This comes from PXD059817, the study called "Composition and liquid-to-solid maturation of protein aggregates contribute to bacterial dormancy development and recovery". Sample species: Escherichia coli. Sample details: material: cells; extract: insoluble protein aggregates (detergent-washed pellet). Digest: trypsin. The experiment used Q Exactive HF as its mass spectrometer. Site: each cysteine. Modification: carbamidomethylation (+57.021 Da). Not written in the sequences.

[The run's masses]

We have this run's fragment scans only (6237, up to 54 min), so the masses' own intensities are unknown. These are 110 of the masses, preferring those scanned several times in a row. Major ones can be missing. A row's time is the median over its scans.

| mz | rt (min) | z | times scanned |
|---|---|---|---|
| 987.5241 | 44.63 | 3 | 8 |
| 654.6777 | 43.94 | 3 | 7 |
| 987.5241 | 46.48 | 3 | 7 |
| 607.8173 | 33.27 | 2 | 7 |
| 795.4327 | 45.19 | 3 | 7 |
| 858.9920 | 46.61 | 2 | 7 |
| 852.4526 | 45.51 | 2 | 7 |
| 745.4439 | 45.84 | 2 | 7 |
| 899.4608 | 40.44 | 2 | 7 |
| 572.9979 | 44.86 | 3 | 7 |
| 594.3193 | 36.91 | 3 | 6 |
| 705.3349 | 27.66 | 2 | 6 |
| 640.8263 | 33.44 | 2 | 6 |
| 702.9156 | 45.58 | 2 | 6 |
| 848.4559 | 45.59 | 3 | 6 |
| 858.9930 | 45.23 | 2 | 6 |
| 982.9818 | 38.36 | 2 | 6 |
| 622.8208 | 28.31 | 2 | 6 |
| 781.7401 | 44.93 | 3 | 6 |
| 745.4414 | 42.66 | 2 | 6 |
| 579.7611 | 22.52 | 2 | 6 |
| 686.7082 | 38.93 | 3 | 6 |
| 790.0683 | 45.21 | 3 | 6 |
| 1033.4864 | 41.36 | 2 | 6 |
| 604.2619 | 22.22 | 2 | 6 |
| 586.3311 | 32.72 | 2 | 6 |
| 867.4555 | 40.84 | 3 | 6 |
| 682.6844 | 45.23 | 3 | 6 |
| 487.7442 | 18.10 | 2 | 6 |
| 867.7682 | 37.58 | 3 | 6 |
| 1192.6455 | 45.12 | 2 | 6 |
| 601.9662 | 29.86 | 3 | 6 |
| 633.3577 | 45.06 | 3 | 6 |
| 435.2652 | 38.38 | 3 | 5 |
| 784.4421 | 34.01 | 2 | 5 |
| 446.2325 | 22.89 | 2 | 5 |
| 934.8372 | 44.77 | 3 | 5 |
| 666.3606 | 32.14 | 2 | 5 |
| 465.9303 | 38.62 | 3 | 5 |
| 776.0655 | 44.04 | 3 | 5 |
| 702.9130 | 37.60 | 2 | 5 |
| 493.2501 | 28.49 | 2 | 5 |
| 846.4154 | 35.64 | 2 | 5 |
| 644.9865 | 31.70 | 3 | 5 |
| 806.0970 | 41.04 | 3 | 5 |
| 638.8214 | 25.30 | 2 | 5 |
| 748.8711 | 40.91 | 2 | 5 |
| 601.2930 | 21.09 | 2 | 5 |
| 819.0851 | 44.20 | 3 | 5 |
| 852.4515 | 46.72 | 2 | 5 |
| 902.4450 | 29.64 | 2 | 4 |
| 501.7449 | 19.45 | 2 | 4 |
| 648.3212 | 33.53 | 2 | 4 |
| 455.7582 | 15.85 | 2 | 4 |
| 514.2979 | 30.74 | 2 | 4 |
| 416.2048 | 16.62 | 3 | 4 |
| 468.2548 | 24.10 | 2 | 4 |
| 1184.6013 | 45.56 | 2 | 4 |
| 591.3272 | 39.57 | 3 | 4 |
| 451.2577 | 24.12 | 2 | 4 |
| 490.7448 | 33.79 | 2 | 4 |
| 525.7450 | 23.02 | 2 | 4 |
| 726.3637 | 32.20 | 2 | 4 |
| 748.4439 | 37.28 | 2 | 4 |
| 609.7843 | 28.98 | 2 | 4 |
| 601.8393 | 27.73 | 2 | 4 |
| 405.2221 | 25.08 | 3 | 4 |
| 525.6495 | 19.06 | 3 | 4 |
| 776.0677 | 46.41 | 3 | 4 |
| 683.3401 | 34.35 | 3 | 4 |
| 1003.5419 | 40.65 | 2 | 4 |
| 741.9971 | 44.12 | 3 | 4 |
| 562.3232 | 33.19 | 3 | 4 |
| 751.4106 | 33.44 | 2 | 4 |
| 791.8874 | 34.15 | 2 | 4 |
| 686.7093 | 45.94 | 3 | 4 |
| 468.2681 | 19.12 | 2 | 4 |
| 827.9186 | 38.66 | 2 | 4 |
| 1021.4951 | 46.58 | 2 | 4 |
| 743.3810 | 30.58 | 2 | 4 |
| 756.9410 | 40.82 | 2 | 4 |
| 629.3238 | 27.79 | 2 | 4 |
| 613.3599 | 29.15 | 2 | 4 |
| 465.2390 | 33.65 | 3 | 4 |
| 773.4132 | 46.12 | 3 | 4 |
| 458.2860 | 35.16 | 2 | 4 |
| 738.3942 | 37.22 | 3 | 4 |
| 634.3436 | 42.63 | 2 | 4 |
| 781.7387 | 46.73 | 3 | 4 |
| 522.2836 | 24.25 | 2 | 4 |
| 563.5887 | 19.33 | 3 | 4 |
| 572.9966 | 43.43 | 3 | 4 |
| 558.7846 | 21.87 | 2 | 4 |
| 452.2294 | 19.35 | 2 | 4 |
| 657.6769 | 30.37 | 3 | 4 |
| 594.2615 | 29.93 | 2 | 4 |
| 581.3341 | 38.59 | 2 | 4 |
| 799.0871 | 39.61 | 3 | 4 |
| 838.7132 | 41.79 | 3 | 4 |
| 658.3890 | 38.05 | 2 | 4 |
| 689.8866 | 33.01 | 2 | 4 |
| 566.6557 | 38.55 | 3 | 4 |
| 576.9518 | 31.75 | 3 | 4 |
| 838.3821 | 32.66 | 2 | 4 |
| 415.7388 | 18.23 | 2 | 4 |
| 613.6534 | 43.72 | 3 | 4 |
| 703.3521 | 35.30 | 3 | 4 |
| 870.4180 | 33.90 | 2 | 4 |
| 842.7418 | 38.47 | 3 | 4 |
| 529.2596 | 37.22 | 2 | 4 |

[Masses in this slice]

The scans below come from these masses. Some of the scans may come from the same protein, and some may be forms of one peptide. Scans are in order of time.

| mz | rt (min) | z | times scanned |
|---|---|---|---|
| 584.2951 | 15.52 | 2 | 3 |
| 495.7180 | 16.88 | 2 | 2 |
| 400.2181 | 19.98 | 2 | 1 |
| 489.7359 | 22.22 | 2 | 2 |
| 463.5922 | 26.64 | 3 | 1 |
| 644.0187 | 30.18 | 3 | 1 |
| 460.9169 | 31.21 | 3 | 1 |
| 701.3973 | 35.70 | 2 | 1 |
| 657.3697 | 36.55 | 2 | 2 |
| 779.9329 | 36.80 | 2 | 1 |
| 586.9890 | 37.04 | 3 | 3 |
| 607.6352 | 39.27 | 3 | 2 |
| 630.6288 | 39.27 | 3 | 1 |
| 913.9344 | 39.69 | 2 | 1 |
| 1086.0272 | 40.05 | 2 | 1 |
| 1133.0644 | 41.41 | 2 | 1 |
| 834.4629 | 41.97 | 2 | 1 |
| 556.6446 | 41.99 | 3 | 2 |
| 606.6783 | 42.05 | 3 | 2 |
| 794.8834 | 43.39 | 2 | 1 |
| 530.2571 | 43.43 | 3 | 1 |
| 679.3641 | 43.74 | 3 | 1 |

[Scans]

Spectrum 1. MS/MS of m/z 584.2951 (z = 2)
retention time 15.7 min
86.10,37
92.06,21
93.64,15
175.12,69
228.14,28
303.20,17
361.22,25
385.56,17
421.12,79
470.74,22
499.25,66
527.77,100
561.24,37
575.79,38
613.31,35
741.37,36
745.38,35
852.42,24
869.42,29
Interpreted peaks: 175.12 [y1]; 361.22 [y3]; 613.31 [y5]; 741.37 [y6]; 470.74 [y8(2+)]; 499.25 [y9(2+)]; 527.77 [y10(2+)]; 228.14 [b3]; 575.79 [p-17(2+)]; 86.10 [imm(L/I)]
First choice: LGGAQQHDSVR
Confidence: 99%
Alternatives: none found
Protein: Outer membrane protein W (ompW, P0A915)

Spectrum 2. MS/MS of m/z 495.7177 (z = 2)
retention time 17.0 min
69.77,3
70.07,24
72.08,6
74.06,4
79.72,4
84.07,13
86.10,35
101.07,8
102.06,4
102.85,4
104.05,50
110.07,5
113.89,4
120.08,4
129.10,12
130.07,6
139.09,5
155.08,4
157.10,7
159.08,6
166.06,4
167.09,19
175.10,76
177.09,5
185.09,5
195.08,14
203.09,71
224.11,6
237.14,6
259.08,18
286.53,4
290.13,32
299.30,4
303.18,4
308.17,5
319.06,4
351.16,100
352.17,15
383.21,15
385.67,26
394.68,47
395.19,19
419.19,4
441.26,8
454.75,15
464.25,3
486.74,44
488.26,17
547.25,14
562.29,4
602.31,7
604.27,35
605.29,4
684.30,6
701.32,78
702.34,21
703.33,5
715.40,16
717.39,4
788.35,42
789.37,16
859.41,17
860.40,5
Interpreted peaks: 419.19 [y3]; 547.25 [y4]; 604.27 [y5]; 701.32 [y6]; 351.16 [y6(2+)]; 788.35 [y7]; 394.68 [y7(2+)]; 203.09 [b2]; 684.30 [y6-17]; 385.67 [y7-18(2+)]; 159.08 [int AS]; 70.07 [imm(P)]; 101.07 [imm(Q)]; 102.06 [imm(E)]; 104.05 [imm(M)]
First choice: MASPGQEDR
Confidence: 99%
Alternatives: none found
Protein: 3-mercaptopyruvate sulfurtransferase (sseA, P31142)

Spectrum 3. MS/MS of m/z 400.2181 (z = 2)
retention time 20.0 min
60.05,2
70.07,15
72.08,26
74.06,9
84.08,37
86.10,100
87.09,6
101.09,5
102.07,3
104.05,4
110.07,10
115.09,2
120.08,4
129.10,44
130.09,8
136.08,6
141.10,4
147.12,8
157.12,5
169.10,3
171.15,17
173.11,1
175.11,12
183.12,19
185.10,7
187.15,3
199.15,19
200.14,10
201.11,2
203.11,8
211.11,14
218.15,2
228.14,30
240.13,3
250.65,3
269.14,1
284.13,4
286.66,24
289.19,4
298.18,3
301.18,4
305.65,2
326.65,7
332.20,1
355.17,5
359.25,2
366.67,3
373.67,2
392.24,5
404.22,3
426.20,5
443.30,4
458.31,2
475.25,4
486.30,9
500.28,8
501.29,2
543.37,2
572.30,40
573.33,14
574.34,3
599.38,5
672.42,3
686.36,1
Interpreted peaks: 147.12 [y1]; 218.15 [y2]; 289.19 [y3]; 404.22 [y4]; 475.25 [y5]; 572.30 [y6]; 286.66 [y6(2+)]; 686.36 [y7]; 228.14 [b2]; 129.10 [y1-18]; 211.11 [b2-17]; 200.14 [a2]; 141.10 [int PA-28]; 169.10 [int PA]; 284.13 [int PAD]; 70.07 [imm(P)]; 86.10 [imm(L/I)]
First choice: LNPADAAK
Confidence: 99%
Alternatives: none found
Protein: NADH-quinone oxidoreductase subunit G (nuoG, Q8XCX2)

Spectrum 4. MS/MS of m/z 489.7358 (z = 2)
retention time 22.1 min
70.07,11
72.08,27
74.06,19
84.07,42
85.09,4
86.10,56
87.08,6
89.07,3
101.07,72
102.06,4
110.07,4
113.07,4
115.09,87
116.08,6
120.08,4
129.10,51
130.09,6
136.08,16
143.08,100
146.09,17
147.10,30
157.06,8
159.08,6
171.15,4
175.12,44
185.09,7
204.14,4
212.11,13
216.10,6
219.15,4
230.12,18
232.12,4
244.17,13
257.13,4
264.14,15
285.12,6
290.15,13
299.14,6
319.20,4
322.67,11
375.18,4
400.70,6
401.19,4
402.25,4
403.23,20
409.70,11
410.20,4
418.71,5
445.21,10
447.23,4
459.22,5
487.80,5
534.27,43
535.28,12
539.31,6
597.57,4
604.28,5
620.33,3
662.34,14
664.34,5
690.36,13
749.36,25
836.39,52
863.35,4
Interpreted peaks: 290.15 [y2]; 403.23 [y3]; 534.27 [y4]; 662.34 [y5]; 749.36 [y6]; 375.18 [y6(2+)]; 836.39 [y7]; 418.71 [y7(2+)]; 143.08 [b2]; 230.12 [b3]; 322.67 [y5-18(2+)]; 409.70 [y7-18(2+)]; 445.21 [y8-18(2+)]; 212.11 [b3-18]; 299.14 [b4-18]; 115.09 [a2]; 159.08 [int AS]; 86.10 [imm(L/I)]; 101.07 [imm(Q)]
First choice: AASSQMLDR
Confidence: 99%
Alternatives: none found
Protein: Respiratory nitrate reductase 1 gamma chain (narI, P11350)

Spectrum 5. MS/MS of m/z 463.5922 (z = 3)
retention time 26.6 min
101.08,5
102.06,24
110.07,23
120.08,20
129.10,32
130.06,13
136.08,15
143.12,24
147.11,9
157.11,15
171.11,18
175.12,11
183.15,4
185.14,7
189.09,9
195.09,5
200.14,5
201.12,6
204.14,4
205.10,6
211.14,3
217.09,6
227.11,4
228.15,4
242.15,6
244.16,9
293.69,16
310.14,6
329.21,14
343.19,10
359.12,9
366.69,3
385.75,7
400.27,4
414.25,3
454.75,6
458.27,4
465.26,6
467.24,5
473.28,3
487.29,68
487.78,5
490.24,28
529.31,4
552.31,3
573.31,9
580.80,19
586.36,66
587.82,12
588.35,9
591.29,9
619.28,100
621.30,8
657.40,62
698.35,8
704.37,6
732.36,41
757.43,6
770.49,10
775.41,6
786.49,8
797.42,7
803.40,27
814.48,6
Interpreted peaks: 147.11 [y1]; 244.16 [y2]; 400.27 [y3]; 487.29 [y4]; 586.36 [y5]; 293.69 [y5(2+)]; 657.40 [y6]; 329.21 [y6(2+)]; 770.49 [y7]; 385.75 [y7(2+)]; 552.31 [y10(2+)]; 490.24 [b4]; 619.28 [b5]; 310.14 [b5(2+)]; 732.36 [b6]; 366.69 [b6(2+)]; 803.40 [b7]; 573.31 [b10(2+)]; 129.10 [y1-18]; 591.29 [a5]; 704.37 [a6]; 775.41 [a7]; 414.25 [int AVSR]; 102.06 [imm(E)]; 120.08 [imm(F)]
First choice: REGFELAVSRPK
Confidence: 99%
Alternatives: none found
Protein: Large ribosomal subunit assembly factor BipA (bipA, P0A3B3)

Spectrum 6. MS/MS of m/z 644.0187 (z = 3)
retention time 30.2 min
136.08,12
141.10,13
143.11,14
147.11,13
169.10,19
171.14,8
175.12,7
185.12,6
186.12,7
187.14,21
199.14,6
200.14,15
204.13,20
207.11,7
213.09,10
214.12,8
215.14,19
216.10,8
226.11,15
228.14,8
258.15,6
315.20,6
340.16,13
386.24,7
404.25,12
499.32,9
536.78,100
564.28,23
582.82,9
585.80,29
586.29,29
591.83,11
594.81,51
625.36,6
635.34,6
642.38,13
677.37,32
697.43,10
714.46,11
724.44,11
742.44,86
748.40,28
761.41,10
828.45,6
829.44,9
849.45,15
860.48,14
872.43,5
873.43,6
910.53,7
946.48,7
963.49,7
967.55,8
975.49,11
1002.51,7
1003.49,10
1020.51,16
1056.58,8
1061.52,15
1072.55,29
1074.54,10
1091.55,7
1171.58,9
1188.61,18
Interpreted peaks: 147.11 [y1]; 204.13 [y2]; 404.25 [y4]; 564.28 [y5]; 677.37 [y6]; 748.40 [y7]; 849.45 [y8]; 963.49 [y9]; 1020.51 [y10]; 1091.55 [y11]; 1188.61 [y12]; 594.81 [y12(2+)]; 315.20 [b3]; 386.24 [b4]; 499.32 [b5]; 742.44 [b8]; 910.53 [b10]; 967.55 [b11]; 591.83 [b13(2+)]; 1002.51 [y10-18]; 1003.49 [y10-17]; 1171.58 [y12-17]; 585.80 [y12-18(2+)]; 586.29 [y12-17(2+)]; 635.34 [y13-18(2+)]; 625.36 [b7-18]; 724.44 [b8-18]; 582.82 [b13-18(2+)]; 216.10 [int NT]; 258.15 [int SVA]; 340.16 [int PAGN]
First choice: KSVALSGVPAGNTALCTVGK
Confidence: 99%
Alternatives: none found
Protein: 2-methylcitrate synthase (prpC, P31660)

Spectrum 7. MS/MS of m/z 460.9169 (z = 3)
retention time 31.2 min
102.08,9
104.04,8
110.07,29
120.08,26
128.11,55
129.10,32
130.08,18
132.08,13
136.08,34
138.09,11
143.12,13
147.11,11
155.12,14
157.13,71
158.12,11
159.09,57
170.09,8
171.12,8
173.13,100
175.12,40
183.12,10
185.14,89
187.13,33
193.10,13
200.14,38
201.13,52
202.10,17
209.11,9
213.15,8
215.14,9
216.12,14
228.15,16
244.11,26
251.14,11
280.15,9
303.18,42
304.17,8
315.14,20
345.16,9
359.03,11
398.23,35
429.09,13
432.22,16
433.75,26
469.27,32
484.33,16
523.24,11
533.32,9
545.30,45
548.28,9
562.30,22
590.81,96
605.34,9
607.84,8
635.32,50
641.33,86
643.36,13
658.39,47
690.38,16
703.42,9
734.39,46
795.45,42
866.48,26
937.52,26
Interpreted peaks: 175.12 [y1]; 303.18 [y2]; 432.22 [y3]; 545.30 [y4]; 658.39 [y5]; 795.45 [y6]; 398.23 [y6(2+)]; 866.48 [y7]; 433.75 [y7(2+)]; 937.52 [y8]; 469.27 [y8(2+)]; 562.30 [y9(2+)]; 590.81 [y10(2+)]; 641.33 [y11(2+)]; 201.13 [b2]; 173.13 [a2]; 315.14 [int GWA]; 110.07 [imm(H)]; 159.09 [imm(W)]
First choice: VTGWAAHIIEQR
Confidence: 99%
Alternatives: none found
Protein: 2-methylcitrate synthase (prpC, P31660)

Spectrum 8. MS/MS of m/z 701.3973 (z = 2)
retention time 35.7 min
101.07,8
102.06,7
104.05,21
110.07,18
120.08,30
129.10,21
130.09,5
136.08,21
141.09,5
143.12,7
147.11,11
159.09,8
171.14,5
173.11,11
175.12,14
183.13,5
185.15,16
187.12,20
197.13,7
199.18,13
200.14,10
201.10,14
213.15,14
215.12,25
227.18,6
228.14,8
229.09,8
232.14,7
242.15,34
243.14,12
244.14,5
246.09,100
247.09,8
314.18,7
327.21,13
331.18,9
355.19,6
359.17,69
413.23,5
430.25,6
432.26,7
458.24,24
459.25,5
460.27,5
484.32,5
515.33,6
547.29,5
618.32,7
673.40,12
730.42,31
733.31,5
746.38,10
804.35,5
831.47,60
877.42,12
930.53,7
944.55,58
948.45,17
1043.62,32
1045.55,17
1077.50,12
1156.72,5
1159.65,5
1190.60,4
Interpreted peaks: 175.12 [y1]; 232.14 [y2]; 515.33 [y5]; 673.40 [y7]; 730.42 [y8]; 831.47 [y9]; 944.55 [y10]; 1043.62 [y11]; 246.09 [b2]; 359.17 [b3]; 458.24 [b4]; 430.25 [a4]; 104.05 [imm(M)]
First choice: MNIVITGGTGLIGR
Confidence: 99%
Alternatives: none found
Protein: Epimerase family protein YfcH (yfcH, P77775)

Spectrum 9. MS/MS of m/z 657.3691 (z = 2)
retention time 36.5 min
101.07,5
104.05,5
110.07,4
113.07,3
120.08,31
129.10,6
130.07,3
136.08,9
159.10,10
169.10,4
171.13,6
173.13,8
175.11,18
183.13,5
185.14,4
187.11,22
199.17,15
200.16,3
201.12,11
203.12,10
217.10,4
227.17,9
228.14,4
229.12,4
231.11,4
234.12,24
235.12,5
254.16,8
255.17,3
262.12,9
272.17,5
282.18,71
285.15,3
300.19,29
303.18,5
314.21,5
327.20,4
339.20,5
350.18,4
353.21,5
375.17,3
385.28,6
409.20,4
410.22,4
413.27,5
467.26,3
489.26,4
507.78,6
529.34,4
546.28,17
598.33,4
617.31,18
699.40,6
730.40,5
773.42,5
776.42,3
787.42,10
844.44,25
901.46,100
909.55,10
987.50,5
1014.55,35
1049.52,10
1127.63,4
Interpreted peaks: 303.18 [y2]; 489.26 [y3]; 546.28 [y4]; 617.31 [y5]; 730.40 [y6]; 787.42 [y7]; 844.44 [y8]; 901.46 [y9]; 1014.55 [y10]; 507.78 [y10(2+)]; 1127.63 [y11]; 300.19 [b3]; 169.10 [b2-18]; 282.18 [b3-18]; 173.13 [int SI-28]; 201.12 [int SI]; 285.15 [int LGGG]; 314.21 [int SIL]; 101.07 [imm(Q)]
First choice: VSILGGGLAGWQR
Confidence: 99%
Alternatives: none found
Protein: 3-mercaptopyruvate sulfurtransferase (sseA, P31142)

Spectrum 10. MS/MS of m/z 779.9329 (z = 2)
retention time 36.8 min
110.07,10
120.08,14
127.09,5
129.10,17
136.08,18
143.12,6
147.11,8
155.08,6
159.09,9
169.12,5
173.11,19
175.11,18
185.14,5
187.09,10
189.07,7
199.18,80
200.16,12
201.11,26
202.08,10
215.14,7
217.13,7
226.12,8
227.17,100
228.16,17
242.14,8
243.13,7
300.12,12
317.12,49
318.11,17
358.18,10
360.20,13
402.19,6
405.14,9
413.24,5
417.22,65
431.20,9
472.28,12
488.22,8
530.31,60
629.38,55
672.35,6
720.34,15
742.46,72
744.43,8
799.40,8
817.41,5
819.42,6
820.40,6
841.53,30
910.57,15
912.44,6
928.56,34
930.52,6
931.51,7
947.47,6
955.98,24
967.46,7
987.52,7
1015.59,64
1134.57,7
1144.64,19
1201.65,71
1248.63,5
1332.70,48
Interpreted peaks: 360.20 [y3]; 417.22 [y4]; 530.31 [y5]; 629.38 [y6]; 742.46 [y7]; 841.53 [y8]; 928.56 [y9]; 1015.59 [y10]; 1144.64 [y11]; 1201.65 [y12]; 1332.70 [y13]; 227.17 [b2]; 817.41 [b8]; 799.40 [b8-18]; 318.11 [int MGE]; 405.14 [int MGES]; 431.20 [int LMGE]
First choice: LLMGESSVLVLGGQR
Confidence: 99%
Alternatives: none found
Protein: Epimerase family protein YfcH (yfcH, P77775)

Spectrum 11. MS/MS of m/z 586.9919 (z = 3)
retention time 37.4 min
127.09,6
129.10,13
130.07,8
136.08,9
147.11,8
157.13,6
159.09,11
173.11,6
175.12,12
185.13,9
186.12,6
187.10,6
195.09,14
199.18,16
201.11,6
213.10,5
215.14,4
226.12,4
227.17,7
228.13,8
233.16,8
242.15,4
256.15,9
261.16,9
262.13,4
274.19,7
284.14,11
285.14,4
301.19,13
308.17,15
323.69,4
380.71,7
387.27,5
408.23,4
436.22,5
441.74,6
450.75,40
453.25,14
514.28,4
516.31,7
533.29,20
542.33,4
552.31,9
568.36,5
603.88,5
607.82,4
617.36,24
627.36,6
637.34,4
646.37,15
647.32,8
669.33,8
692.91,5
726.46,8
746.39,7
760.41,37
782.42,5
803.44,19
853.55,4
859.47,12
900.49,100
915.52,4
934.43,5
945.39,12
Interpreted peaks: 175.12 [y1]; 274.19 [y2]; 387.27 [y3]; 516.31 [y4]; 617.36 [y5]; 803.44 [y6]; 900.49 [y7]; 450.75 [y7(2+)]; 195.09 [b2]; 308.17 [b3]; 533.29 [b6]; 646.37 [b7]; 323.69 [b7(2+)]; 760.41 [b8]; 380.71 [b8(2+)]; 859.47 [b9]; 441.74 [y7-18(2+)]; 226.12 [int PGA]; 228.13 [int LN]; 242.15 [int GAL]; 453.25 [int PGALN]; 552.31 [int PGALNV]; 159.09 [imm(W)]
First choice: GHIPGALNVPWTELVR
Confidence: 99%
Alternatives: none found
Protein: 3-mercaptopyruvate sulfurtransferase (sseA, P31142)

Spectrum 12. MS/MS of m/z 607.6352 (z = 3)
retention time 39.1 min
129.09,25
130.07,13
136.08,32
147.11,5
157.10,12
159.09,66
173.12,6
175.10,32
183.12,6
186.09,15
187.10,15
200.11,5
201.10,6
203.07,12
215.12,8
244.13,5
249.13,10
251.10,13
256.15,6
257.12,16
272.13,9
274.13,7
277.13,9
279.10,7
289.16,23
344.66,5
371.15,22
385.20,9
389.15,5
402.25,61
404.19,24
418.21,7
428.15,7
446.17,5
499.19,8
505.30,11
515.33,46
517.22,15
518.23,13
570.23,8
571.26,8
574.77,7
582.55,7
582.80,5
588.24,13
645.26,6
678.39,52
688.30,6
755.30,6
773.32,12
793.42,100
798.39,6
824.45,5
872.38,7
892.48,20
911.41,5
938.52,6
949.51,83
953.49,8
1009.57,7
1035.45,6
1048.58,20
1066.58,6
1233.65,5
Interpreted peaks: 289.16 [y2]; 402.25 [y3]; 515.33 [y4]; 678.39 [y5]; 793.42 [y6]; 892.48 [y7]; 949.51 [y8]; 1048.58 [y9]; 1233.65 [y11]; 203.07 [b2]; 389.15 [b3]; 446.17 [b4]; 588.24 [b6]; 645.26 [b7]; 773.32 [b8]; 872.38 [b9]; 272.13 [y2-17]; 428.15 [b4-18]; 499.19 [b5-18]; 570.23 [b6-18]; 755.30 [b8-18]; 911.41 [b10-18]; 157.10 [int VG]; 186.09 [int GQ]; 251.10 [int DY-28]; 257.12 [int AGQ]; 279.10 [int DY]; 136.08 [imm(Y)]; 159.09 [imm(W)]
First choice: DSWGAAGQVGVDYLINR
Confidence: 99%
Alternatives: none found
Protein: Outer membrane protein W (ompW, P0A915)

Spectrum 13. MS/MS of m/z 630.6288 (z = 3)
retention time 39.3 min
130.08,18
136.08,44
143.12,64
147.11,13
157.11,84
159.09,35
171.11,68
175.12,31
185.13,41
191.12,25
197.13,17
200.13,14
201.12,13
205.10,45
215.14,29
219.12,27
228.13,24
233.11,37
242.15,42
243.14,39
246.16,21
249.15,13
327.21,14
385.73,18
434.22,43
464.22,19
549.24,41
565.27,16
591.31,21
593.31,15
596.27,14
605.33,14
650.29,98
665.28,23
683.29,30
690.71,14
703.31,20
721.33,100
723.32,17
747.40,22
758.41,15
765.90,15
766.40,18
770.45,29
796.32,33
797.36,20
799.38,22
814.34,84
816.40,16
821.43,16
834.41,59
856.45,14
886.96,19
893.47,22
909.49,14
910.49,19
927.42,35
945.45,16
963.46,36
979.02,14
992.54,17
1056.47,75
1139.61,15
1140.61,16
Interpreted peaks: 175.12 [y1]; 434.22 [y3]; 549.24 [y4]; 650.29 [y5]; 721.33 [y6]; 834.41 [y7]; 963.46 [y8]; 596.27 [b5]; 683.29 [b6]; 814.34 [b7]; 927.42 [b8]; 464.22 [b8(2+)]; 1056.47 [b9]; 703.31 [y6-18]; 816.40 [y7-18]; 945.45 [y8-18]; 665.28 [b6-18]; 796.32 [b7-18]; 197.13 [int IT-18]; 215.14 [int IT]
First choice: HDITESMLELATDVCR
Confidence: 99%
Alternatives: none found
Protein: Putative glutamate--cysteine ligase 2 (ybdK, Q8XBX1)

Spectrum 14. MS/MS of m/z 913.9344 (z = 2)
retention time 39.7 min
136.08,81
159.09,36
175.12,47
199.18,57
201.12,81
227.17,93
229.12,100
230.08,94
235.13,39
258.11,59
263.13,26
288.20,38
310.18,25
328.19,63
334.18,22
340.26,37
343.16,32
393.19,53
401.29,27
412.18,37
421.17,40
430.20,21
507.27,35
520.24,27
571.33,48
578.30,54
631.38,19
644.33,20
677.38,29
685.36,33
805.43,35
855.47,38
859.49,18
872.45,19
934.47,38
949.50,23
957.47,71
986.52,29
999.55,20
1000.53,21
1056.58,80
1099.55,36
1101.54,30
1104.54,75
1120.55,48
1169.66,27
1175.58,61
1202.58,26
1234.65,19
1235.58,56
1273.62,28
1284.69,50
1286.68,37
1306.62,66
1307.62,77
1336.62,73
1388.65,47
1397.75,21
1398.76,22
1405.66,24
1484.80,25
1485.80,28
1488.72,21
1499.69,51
Interpreted peaks: 175.12 [y1]; 507.27 [y4]; 578.30 [y5]; 677.38 [y6]; 805.43 [y7]; 934.47 [y8]; 1120.55 [y9]; 1235.58 [y10]; 1336.62 [y11]; 1499.69 [y12]; 229.12 [b2]; 328.19 [b3]; 310.18 [b3-18]; 201.12 [a2]; 136.08 [imm(Y)]; 159.09 [imm(W)]
First choice: EVVYTDWEQVANFAR
Confidence: 99%
Alternatives: none found
Protein: Protoporphyrinogen IX dehydrogenase [quinone] (hemG, P0ACB6)

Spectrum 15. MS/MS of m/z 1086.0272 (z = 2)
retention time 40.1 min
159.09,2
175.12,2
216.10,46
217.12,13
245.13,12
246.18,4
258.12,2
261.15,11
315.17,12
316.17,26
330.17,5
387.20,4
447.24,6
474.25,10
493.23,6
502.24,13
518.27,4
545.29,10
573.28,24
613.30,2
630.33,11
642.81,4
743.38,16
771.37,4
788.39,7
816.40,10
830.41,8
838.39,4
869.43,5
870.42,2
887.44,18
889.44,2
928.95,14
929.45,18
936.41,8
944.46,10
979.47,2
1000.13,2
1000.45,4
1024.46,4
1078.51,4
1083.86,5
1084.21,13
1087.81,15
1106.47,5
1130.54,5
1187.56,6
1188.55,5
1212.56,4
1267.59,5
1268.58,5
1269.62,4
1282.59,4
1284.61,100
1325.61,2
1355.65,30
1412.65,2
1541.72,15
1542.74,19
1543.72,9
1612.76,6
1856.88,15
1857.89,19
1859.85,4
Interpreted peaks: 261.15 [y2]; 447.24 [y3]; 518.27 [y4]; 743.38 [y6]; 830.41 [y7]; 944.46 [y8]; 1130.54 [y9]; 1187.56 [y10]; 1284.61 [y11]; 642.81 [y11(2+)]; 1355.65 [y12]; 1541.72 [y13]; 771.37 [y13(2+)]; 1612.76 [y14]; 1856.88 [y16]; 928.95 [y16(2+)]; 216.10 [b2]; 315.17 [b3]; 630.33 [b6]; 816.40 [b7]; 887.44 [b8]; 1267.59 [y11-17]; 613.30 [b6-17]; 869.43 [b8-18]; 870.42 [b8-17]; 245.13 [int PF]; 258.12 [int AW]; 316.17 [int PFA]; 502.24 [int PFAW]; 573.28 [int PFAWA]; 159.09 [imm(W)]; 929.45 [y16(2+) 13C]; 1268.58 [y11-17 13C]; 1542.74 [y13 13C]; 1857.89 [y16 13C]
First choice: SQVPFAWAPGWNSPQAWNK
Confidence: 99%
Alternatives: none found
Protein: NADH-quinone oxidoreductase subunit G (nuoG, Q8XCX2)

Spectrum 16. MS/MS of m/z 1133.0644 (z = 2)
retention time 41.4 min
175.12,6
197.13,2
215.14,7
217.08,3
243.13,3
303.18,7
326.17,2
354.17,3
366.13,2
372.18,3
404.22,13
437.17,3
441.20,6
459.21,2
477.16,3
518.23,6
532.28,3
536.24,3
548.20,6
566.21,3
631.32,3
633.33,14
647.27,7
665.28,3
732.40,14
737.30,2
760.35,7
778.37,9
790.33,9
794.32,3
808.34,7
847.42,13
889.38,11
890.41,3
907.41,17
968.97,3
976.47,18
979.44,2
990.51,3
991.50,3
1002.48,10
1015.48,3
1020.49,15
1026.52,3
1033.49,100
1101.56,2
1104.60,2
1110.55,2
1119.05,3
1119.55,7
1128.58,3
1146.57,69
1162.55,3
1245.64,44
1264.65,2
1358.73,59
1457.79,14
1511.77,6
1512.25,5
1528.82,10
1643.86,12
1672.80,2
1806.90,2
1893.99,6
Interpreted peaks: 175.12 [y1]; 303.18 [y3]; 404.22 [y4]; 532.28 [y5]; 633.33 [y6]; 732.40 [y7]; 847.42 [y8]; 976.47 [y9]; 1033.49 [y10]; 1146.57 [y11]; 1245.64 [y12]; 1358.73 [y13]; 1457.79 [y14]; 1528.82 [y15]; 1643.86 [y16]; 1806.90 [y17]; 243.13 [b2]; 372.18 [b3]; 459.21 [b4]; 737.30 [b6]; 808.34 [b7]; 907.41 [b8]; 1020.49 [b9]; 1119.55 [b10]; 1015.48 [y10-18]; 354.17 [b3-18]; 441.20 [b4-18]; 790.33 [b7-18]; 889.38 [b8-18]; 1002.48 [b9-18]; 1101.56 [b10-18]; 215.14 [a2]; 217.08 [int ES]; 366.13 [int SYD]; 437.17 [int SYDA]
First choice: EIESYDAVLVLGEDVTQTGAR
Confidence: 99%
Alternatives: none found
Protein: NADH-quinone oxidoreductase subunit G (nuoG, Q8XCX2)

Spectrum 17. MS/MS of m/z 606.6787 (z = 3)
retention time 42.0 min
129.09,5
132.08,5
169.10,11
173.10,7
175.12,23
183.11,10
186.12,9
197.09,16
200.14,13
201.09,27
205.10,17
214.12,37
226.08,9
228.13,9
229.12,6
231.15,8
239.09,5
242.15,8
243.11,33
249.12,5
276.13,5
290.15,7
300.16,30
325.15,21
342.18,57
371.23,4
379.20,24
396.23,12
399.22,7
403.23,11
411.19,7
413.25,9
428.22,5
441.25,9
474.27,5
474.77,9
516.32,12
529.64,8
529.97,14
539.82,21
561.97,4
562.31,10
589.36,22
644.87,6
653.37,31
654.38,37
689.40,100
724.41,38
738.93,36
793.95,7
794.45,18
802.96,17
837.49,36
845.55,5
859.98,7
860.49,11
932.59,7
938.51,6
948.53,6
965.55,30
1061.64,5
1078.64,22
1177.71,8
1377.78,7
Interpreted peaks: 175.12 [y1]; 290.15 [y2]; 403.23 [y3]; 516.32 [y4]; 653.37 [y5]; 724.41 [y6]; 837.49 [y7]; 965.55 [y8]; 1078.64 [y9]; 539.82 [y9(2+)]; 1177.71 [y10]; 589.36 [y10(2+)]; 1377.78 [y12]; 689.40 [y12(2+)]; 738.93 [y13(2+)]; 802.96 [y14(2+)]; 859.98 [y15(2+)]; 214.12 [b2]; 342.18 [b3]; 441.25 [b4]; 948.53 [y8-17]; 474.27 [y8-18(2+)]; 474.77 [y8-17(2+)]; 644.87 [y11-18(2+)]; 793.95 [y14-18(2+)]; 794.45 [y14-17(2+)]; 197.09 [b2-17]; 325.15 [b3-17]; 186.12 [a2]; 200.14 [int QV-28]; 228.13 [int QV]; 229.12 [int EV]; 242.15 [int LQ]; 300.16 [int VAE]; 399.22 [int VAEV]; 428.22 [int QVAE]; 860.49 [y15(2+) 13C]
First choice: VNQVAEVLQLAHLLDR
Confidence: 99%
Alternatives: none found
Protein: Maltose/maltodextrin import ATP-binding protein MalK (malK, P68188)

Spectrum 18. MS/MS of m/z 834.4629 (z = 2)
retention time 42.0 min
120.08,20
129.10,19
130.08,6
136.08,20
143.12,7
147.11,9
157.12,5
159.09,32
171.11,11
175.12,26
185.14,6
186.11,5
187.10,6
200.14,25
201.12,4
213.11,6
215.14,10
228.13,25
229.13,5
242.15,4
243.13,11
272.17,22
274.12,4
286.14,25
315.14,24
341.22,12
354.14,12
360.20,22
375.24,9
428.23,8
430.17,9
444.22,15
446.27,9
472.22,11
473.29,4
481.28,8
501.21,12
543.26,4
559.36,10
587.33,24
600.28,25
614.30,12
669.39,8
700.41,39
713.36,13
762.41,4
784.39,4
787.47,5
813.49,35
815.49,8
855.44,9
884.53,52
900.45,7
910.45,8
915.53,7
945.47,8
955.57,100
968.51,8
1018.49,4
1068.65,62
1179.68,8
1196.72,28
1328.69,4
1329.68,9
Interpreted peaks: 175.12 [y1]; 360.20 [y3]; 473.29 [y4]; 587.33 [y5]; 700.41 [y6]; 813.49 [y7]; 884.53 [y8]; 955.57 [y9]; 1068.65 [y10]; 1196.72 [y11]; 171.11 [b2]; 286.14 [b3]; 472.22 [b4]; 600.28 [b5]; 713.36 [b6]; 784.39 [b7]; 855.44 [b8]; 968.51 [b9]; 1179.68 [y11-17]; 143.12 [a2]; 444.22 [a4]; 200.14 [int LN-28]; 228.13 [int LN]; 242.15 [int QI]; 315.14 [int WQ]; 341.22 [int ILN]; 428.23 [int WQI]; 430.17 [int DWQ]; 501.21 [int ADWQ]; 543.26 [int DWQI]; 159.09 [imm(W)]
First choice: VADWQIAAILNIGQR
Confidence: 99%
Alternatives: none found
Protein: NADH-quinone oxidoreductase subunit G (nuoG, Q8XCX2)

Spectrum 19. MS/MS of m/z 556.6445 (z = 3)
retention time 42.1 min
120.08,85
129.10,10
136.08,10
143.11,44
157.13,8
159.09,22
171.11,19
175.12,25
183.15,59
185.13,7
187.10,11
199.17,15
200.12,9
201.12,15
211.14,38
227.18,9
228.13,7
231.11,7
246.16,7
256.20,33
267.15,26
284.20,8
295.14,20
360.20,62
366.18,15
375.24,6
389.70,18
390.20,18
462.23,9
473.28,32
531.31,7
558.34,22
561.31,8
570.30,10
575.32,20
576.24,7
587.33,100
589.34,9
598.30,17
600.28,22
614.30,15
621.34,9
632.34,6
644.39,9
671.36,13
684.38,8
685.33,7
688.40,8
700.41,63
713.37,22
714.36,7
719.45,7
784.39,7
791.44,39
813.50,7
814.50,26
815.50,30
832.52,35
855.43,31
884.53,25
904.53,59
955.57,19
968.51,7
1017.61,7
The same neutral mass as scan 18, in a different charge state and at about the same time. Shared peaks include that scan's y1, y3, y4, y5, y6, y7, y8 and y9.
Interpreted peaks: 175.12 [y1]; 360.20 [y3]; 473.28 [y4]; 587.33 [y5]; 700.41 [y6]; 813.50 [y7]; 884.53 [y8]; 955.57 [y9]; 171.11 [b2]; 600.28 [b5]; 713.37 [b6]; 784.39 [b7]; 855.43 [b8]; 968.51 [b9]; 570.30 [y5-17]; 159.09 [imm(W)]
First choice: VADWQIAAILNIGQR
Confidence: 99%
Alternatives: none found
Protein: NADH-quinone oxidoreductase subunit G (nuoG, Q8XCX2)

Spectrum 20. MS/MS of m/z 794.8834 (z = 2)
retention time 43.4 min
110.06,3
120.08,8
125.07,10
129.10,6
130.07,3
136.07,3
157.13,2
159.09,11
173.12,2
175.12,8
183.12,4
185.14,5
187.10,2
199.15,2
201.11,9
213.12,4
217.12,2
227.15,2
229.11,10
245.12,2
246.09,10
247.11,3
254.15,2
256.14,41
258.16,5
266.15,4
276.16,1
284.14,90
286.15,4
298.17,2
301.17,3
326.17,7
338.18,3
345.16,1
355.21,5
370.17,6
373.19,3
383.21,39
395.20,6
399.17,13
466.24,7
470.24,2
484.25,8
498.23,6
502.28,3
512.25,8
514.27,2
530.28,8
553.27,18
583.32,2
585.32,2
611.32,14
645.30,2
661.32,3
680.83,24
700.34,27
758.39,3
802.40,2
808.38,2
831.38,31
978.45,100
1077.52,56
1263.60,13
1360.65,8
Interpreted peaks: 175.12 [y1]; 395.20 [y3]; 466.24 [y4]; 553.27 [y5]; 700.34 [y6]; 831.38 [y7]; 978.45 [y8]; 1077.52 [y9]; 1263.60 [y10]; 1360.65 [y11]; 680.83 [y11(2+)]; 326.17 [b3]; 512.25 [b4]; 611.32 [b5]; 758.39 [b6]; 298.17 [a3]; 484.25 [a4]; 583.32 [a5]; 256.14 [int PW-28]; 258.16 [int WV-28]; 284.14 [int PW]; 286.15 [int WV]; 383.21 [int PWV]; 399.17 [int DPW]; 498.23 [int DPWV]; 530.28 [int PWVF]; 661.32 [int PWVFM]; 808.38 [int PWVFMF]; 120.08 [imm(F)]; 136.07 [imm(Y)]; 159.09 [imm(W)]
First choice: LDPWVFMFSAGYR
Confidence: 99%
Alternatives: none found
Protein: Outer membrane protein W (ompW, P0A915)

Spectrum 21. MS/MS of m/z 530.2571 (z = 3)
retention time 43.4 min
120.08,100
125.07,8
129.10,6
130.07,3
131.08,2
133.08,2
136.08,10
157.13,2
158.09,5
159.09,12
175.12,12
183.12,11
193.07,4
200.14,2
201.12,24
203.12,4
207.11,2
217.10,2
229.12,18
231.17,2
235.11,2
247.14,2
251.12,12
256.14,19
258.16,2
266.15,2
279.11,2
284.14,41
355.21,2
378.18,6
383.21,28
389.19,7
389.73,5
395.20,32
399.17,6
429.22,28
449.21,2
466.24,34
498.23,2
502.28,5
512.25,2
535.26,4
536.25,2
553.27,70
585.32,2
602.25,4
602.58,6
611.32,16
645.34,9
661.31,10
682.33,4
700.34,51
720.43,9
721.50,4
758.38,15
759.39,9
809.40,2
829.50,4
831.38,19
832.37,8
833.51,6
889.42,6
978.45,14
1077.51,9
The same neutral mass as scan 20, in a different charge state and at about the same time. The peaks in common include scan 20's y1, y3, y4, y5, y6, y7, y8 and y9.
Interpreted peaks: 175.12 [y1]; 395.20 [y3]; 466.24 [y4]; 553.27 [y5]; 700.34 [y6]; 831.38 [y7]; 978.45 [y8]; 1077.51 [y9]; 229.12 [b2]; 512.25 [b4]; 611.32 [b5]; 889.42 [b7]; 158.09 [y1-17]; 378.18 [y3-17]; 449.21 [y4-17]; 535.26 [y5-18]; 536.25 [y5-17]; 682.33 [y6-18]; 201.12 [a2]; 207.11 [int FS-28]; 217.10 [int FS-18]; 235.11 [int FS]; 247.14 [int VF]; 251.12 [int FM-28]; 256.14 [int PW-28]; 279.11 [int FM]; 284.14 [int PW]; 383.21 [int PWV]; 399.17 [int DPW]; 498.23 [int DPWV]; 661.31 [int PWVFM]; 120.08 [imm(F)]; 136.08 [imm(Y)]
First choice: LDPWVFMFSAGYR
Confidence: 99%
Alternatives: none found
Protein: Outer membrane protein W (ompW, P0A915)

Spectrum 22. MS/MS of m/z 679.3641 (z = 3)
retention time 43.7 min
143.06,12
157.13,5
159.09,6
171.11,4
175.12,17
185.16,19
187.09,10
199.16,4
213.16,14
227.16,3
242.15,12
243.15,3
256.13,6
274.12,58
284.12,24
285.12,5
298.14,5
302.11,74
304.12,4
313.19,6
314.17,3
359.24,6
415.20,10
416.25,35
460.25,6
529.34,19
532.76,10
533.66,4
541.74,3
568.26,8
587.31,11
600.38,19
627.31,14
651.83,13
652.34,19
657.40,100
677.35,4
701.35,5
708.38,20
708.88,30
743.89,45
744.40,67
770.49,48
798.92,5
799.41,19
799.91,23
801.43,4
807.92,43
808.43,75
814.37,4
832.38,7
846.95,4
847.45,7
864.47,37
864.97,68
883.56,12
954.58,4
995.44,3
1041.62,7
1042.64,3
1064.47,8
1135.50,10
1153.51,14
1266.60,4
Interpreted peaks: 175.12 [y1]; 359.24 [y3]; 529.34 [y5]; 600.38 [y6]; 657.40 [y7]; 770.49 [y8]; 883.56 [y9]; 213.16 [b2]; 701.35 [b8]; 832.38 [b9]; 995.44 [b10]; 1153.51 [b12]; 1266.60 [b13]; 814.37 [b9-18]; 1064.47 [b11-18]; 1135.50 [b12-18]
First choice: VIAGTGSDMYSAIIGAIGALR
Confidence: 99%
Alternatives: none found
Protein: 2-methylcitrate synthase (prpC, P31660)

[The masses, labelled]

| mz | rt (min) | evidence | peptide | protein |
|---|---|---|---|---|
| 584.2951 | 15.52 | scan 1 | LGGAQQHDSVR | ompW |
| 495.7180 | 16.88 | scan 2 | MASPGQEDR | sseA |
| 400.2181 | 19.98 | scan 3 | LNPADAAK | nuoG |
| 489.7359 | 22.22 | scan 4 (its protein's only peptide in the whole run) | AASSQMLDR | narI (rests on one peptide) |
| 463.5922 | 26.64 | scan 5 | REGFELAVSRPK | bipA |
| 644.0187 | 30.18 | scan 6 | KSVALSGVPAGNTALCTVGK | prpC |
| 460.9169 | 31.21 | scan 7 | VTGWAAHIIEQR | prpC |
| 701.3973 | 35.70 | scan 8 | MNIVITGGTGLIGR | yfcH |
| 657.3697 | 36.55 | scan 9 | VSILGGGLAGWQR | sseA |
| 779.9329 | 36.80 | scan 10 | LLMGESSVLVLGGQR | yfcH |
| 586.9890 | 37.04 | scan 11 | GHIPGALNVPWTELVR | sseA |
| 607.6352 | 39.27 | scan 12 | DSWGAAGQVGVDYLINR | ompW |
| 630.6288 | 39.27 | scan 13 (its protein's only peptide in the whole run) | HDITESMLELATDVCR | ybdK (rests on one peptide) |
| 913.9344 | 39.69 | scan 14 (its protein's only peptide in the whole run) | EVVYTDWEQVANFAR | hemG (rests on one peptide) |
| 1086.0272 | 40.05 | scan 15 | SQVPFAWAPGWNSPQAWNK | nuoG |
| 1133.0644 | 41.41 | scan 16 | EIESYDAVLVLGEDVTQTGAR | nuoG |
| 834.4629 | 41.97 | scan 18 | VADWQIAAILNIGQR | nuoG |
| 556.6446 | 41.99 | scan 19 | VADWQIAAILNIGQR | nuoG |
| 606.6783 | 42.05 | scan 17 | VNQVAEVLQLAHLLDR | malK |
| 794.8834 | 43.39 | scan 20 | LDPWVFMFSAGYR | ompW |
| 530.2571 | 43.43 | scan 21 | LDPWVFMFSAGYR | ompW |
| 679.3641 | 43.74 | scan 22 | VIAGTGSDMYSAIIGAIGALR | prpC |

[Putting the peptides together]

- Scans 1, 12, 20 and 21: 3 peptides of Outer membrane protein W (ompW, P0A915). These scans cover residues 151-167 and 188-211 of its 212 residues.
- Scans 2, 9 and 11: 3 peptides of 3-mercaptopyruvate sulfurtransferase (sseA, P31142). These scans cover residues 28-36, 116-128 and 194-209 of its 281 residues.
- Scans 3, 15, 16, 18 and 19: 4 peptides of NADH-quinone oxidoreductase subunit G (nuoG, Q8XCX2). These scans cover residues 368-388, 410-424, 749-767 and 842-849 of its 908 residues.
- Scans 6, 7 and 22: 3 peptides of 2-methylcitrate synthase (prpC, P31660). These scans cover residues 18-37, 211-231 and 351-362 of its 389 residues.
- Scans 8 and 10: 2 peptides of Epimerase family protein YfcH (yfcH, P77775). These scans cover residues 1-14 and 256-270 of its 297 residues.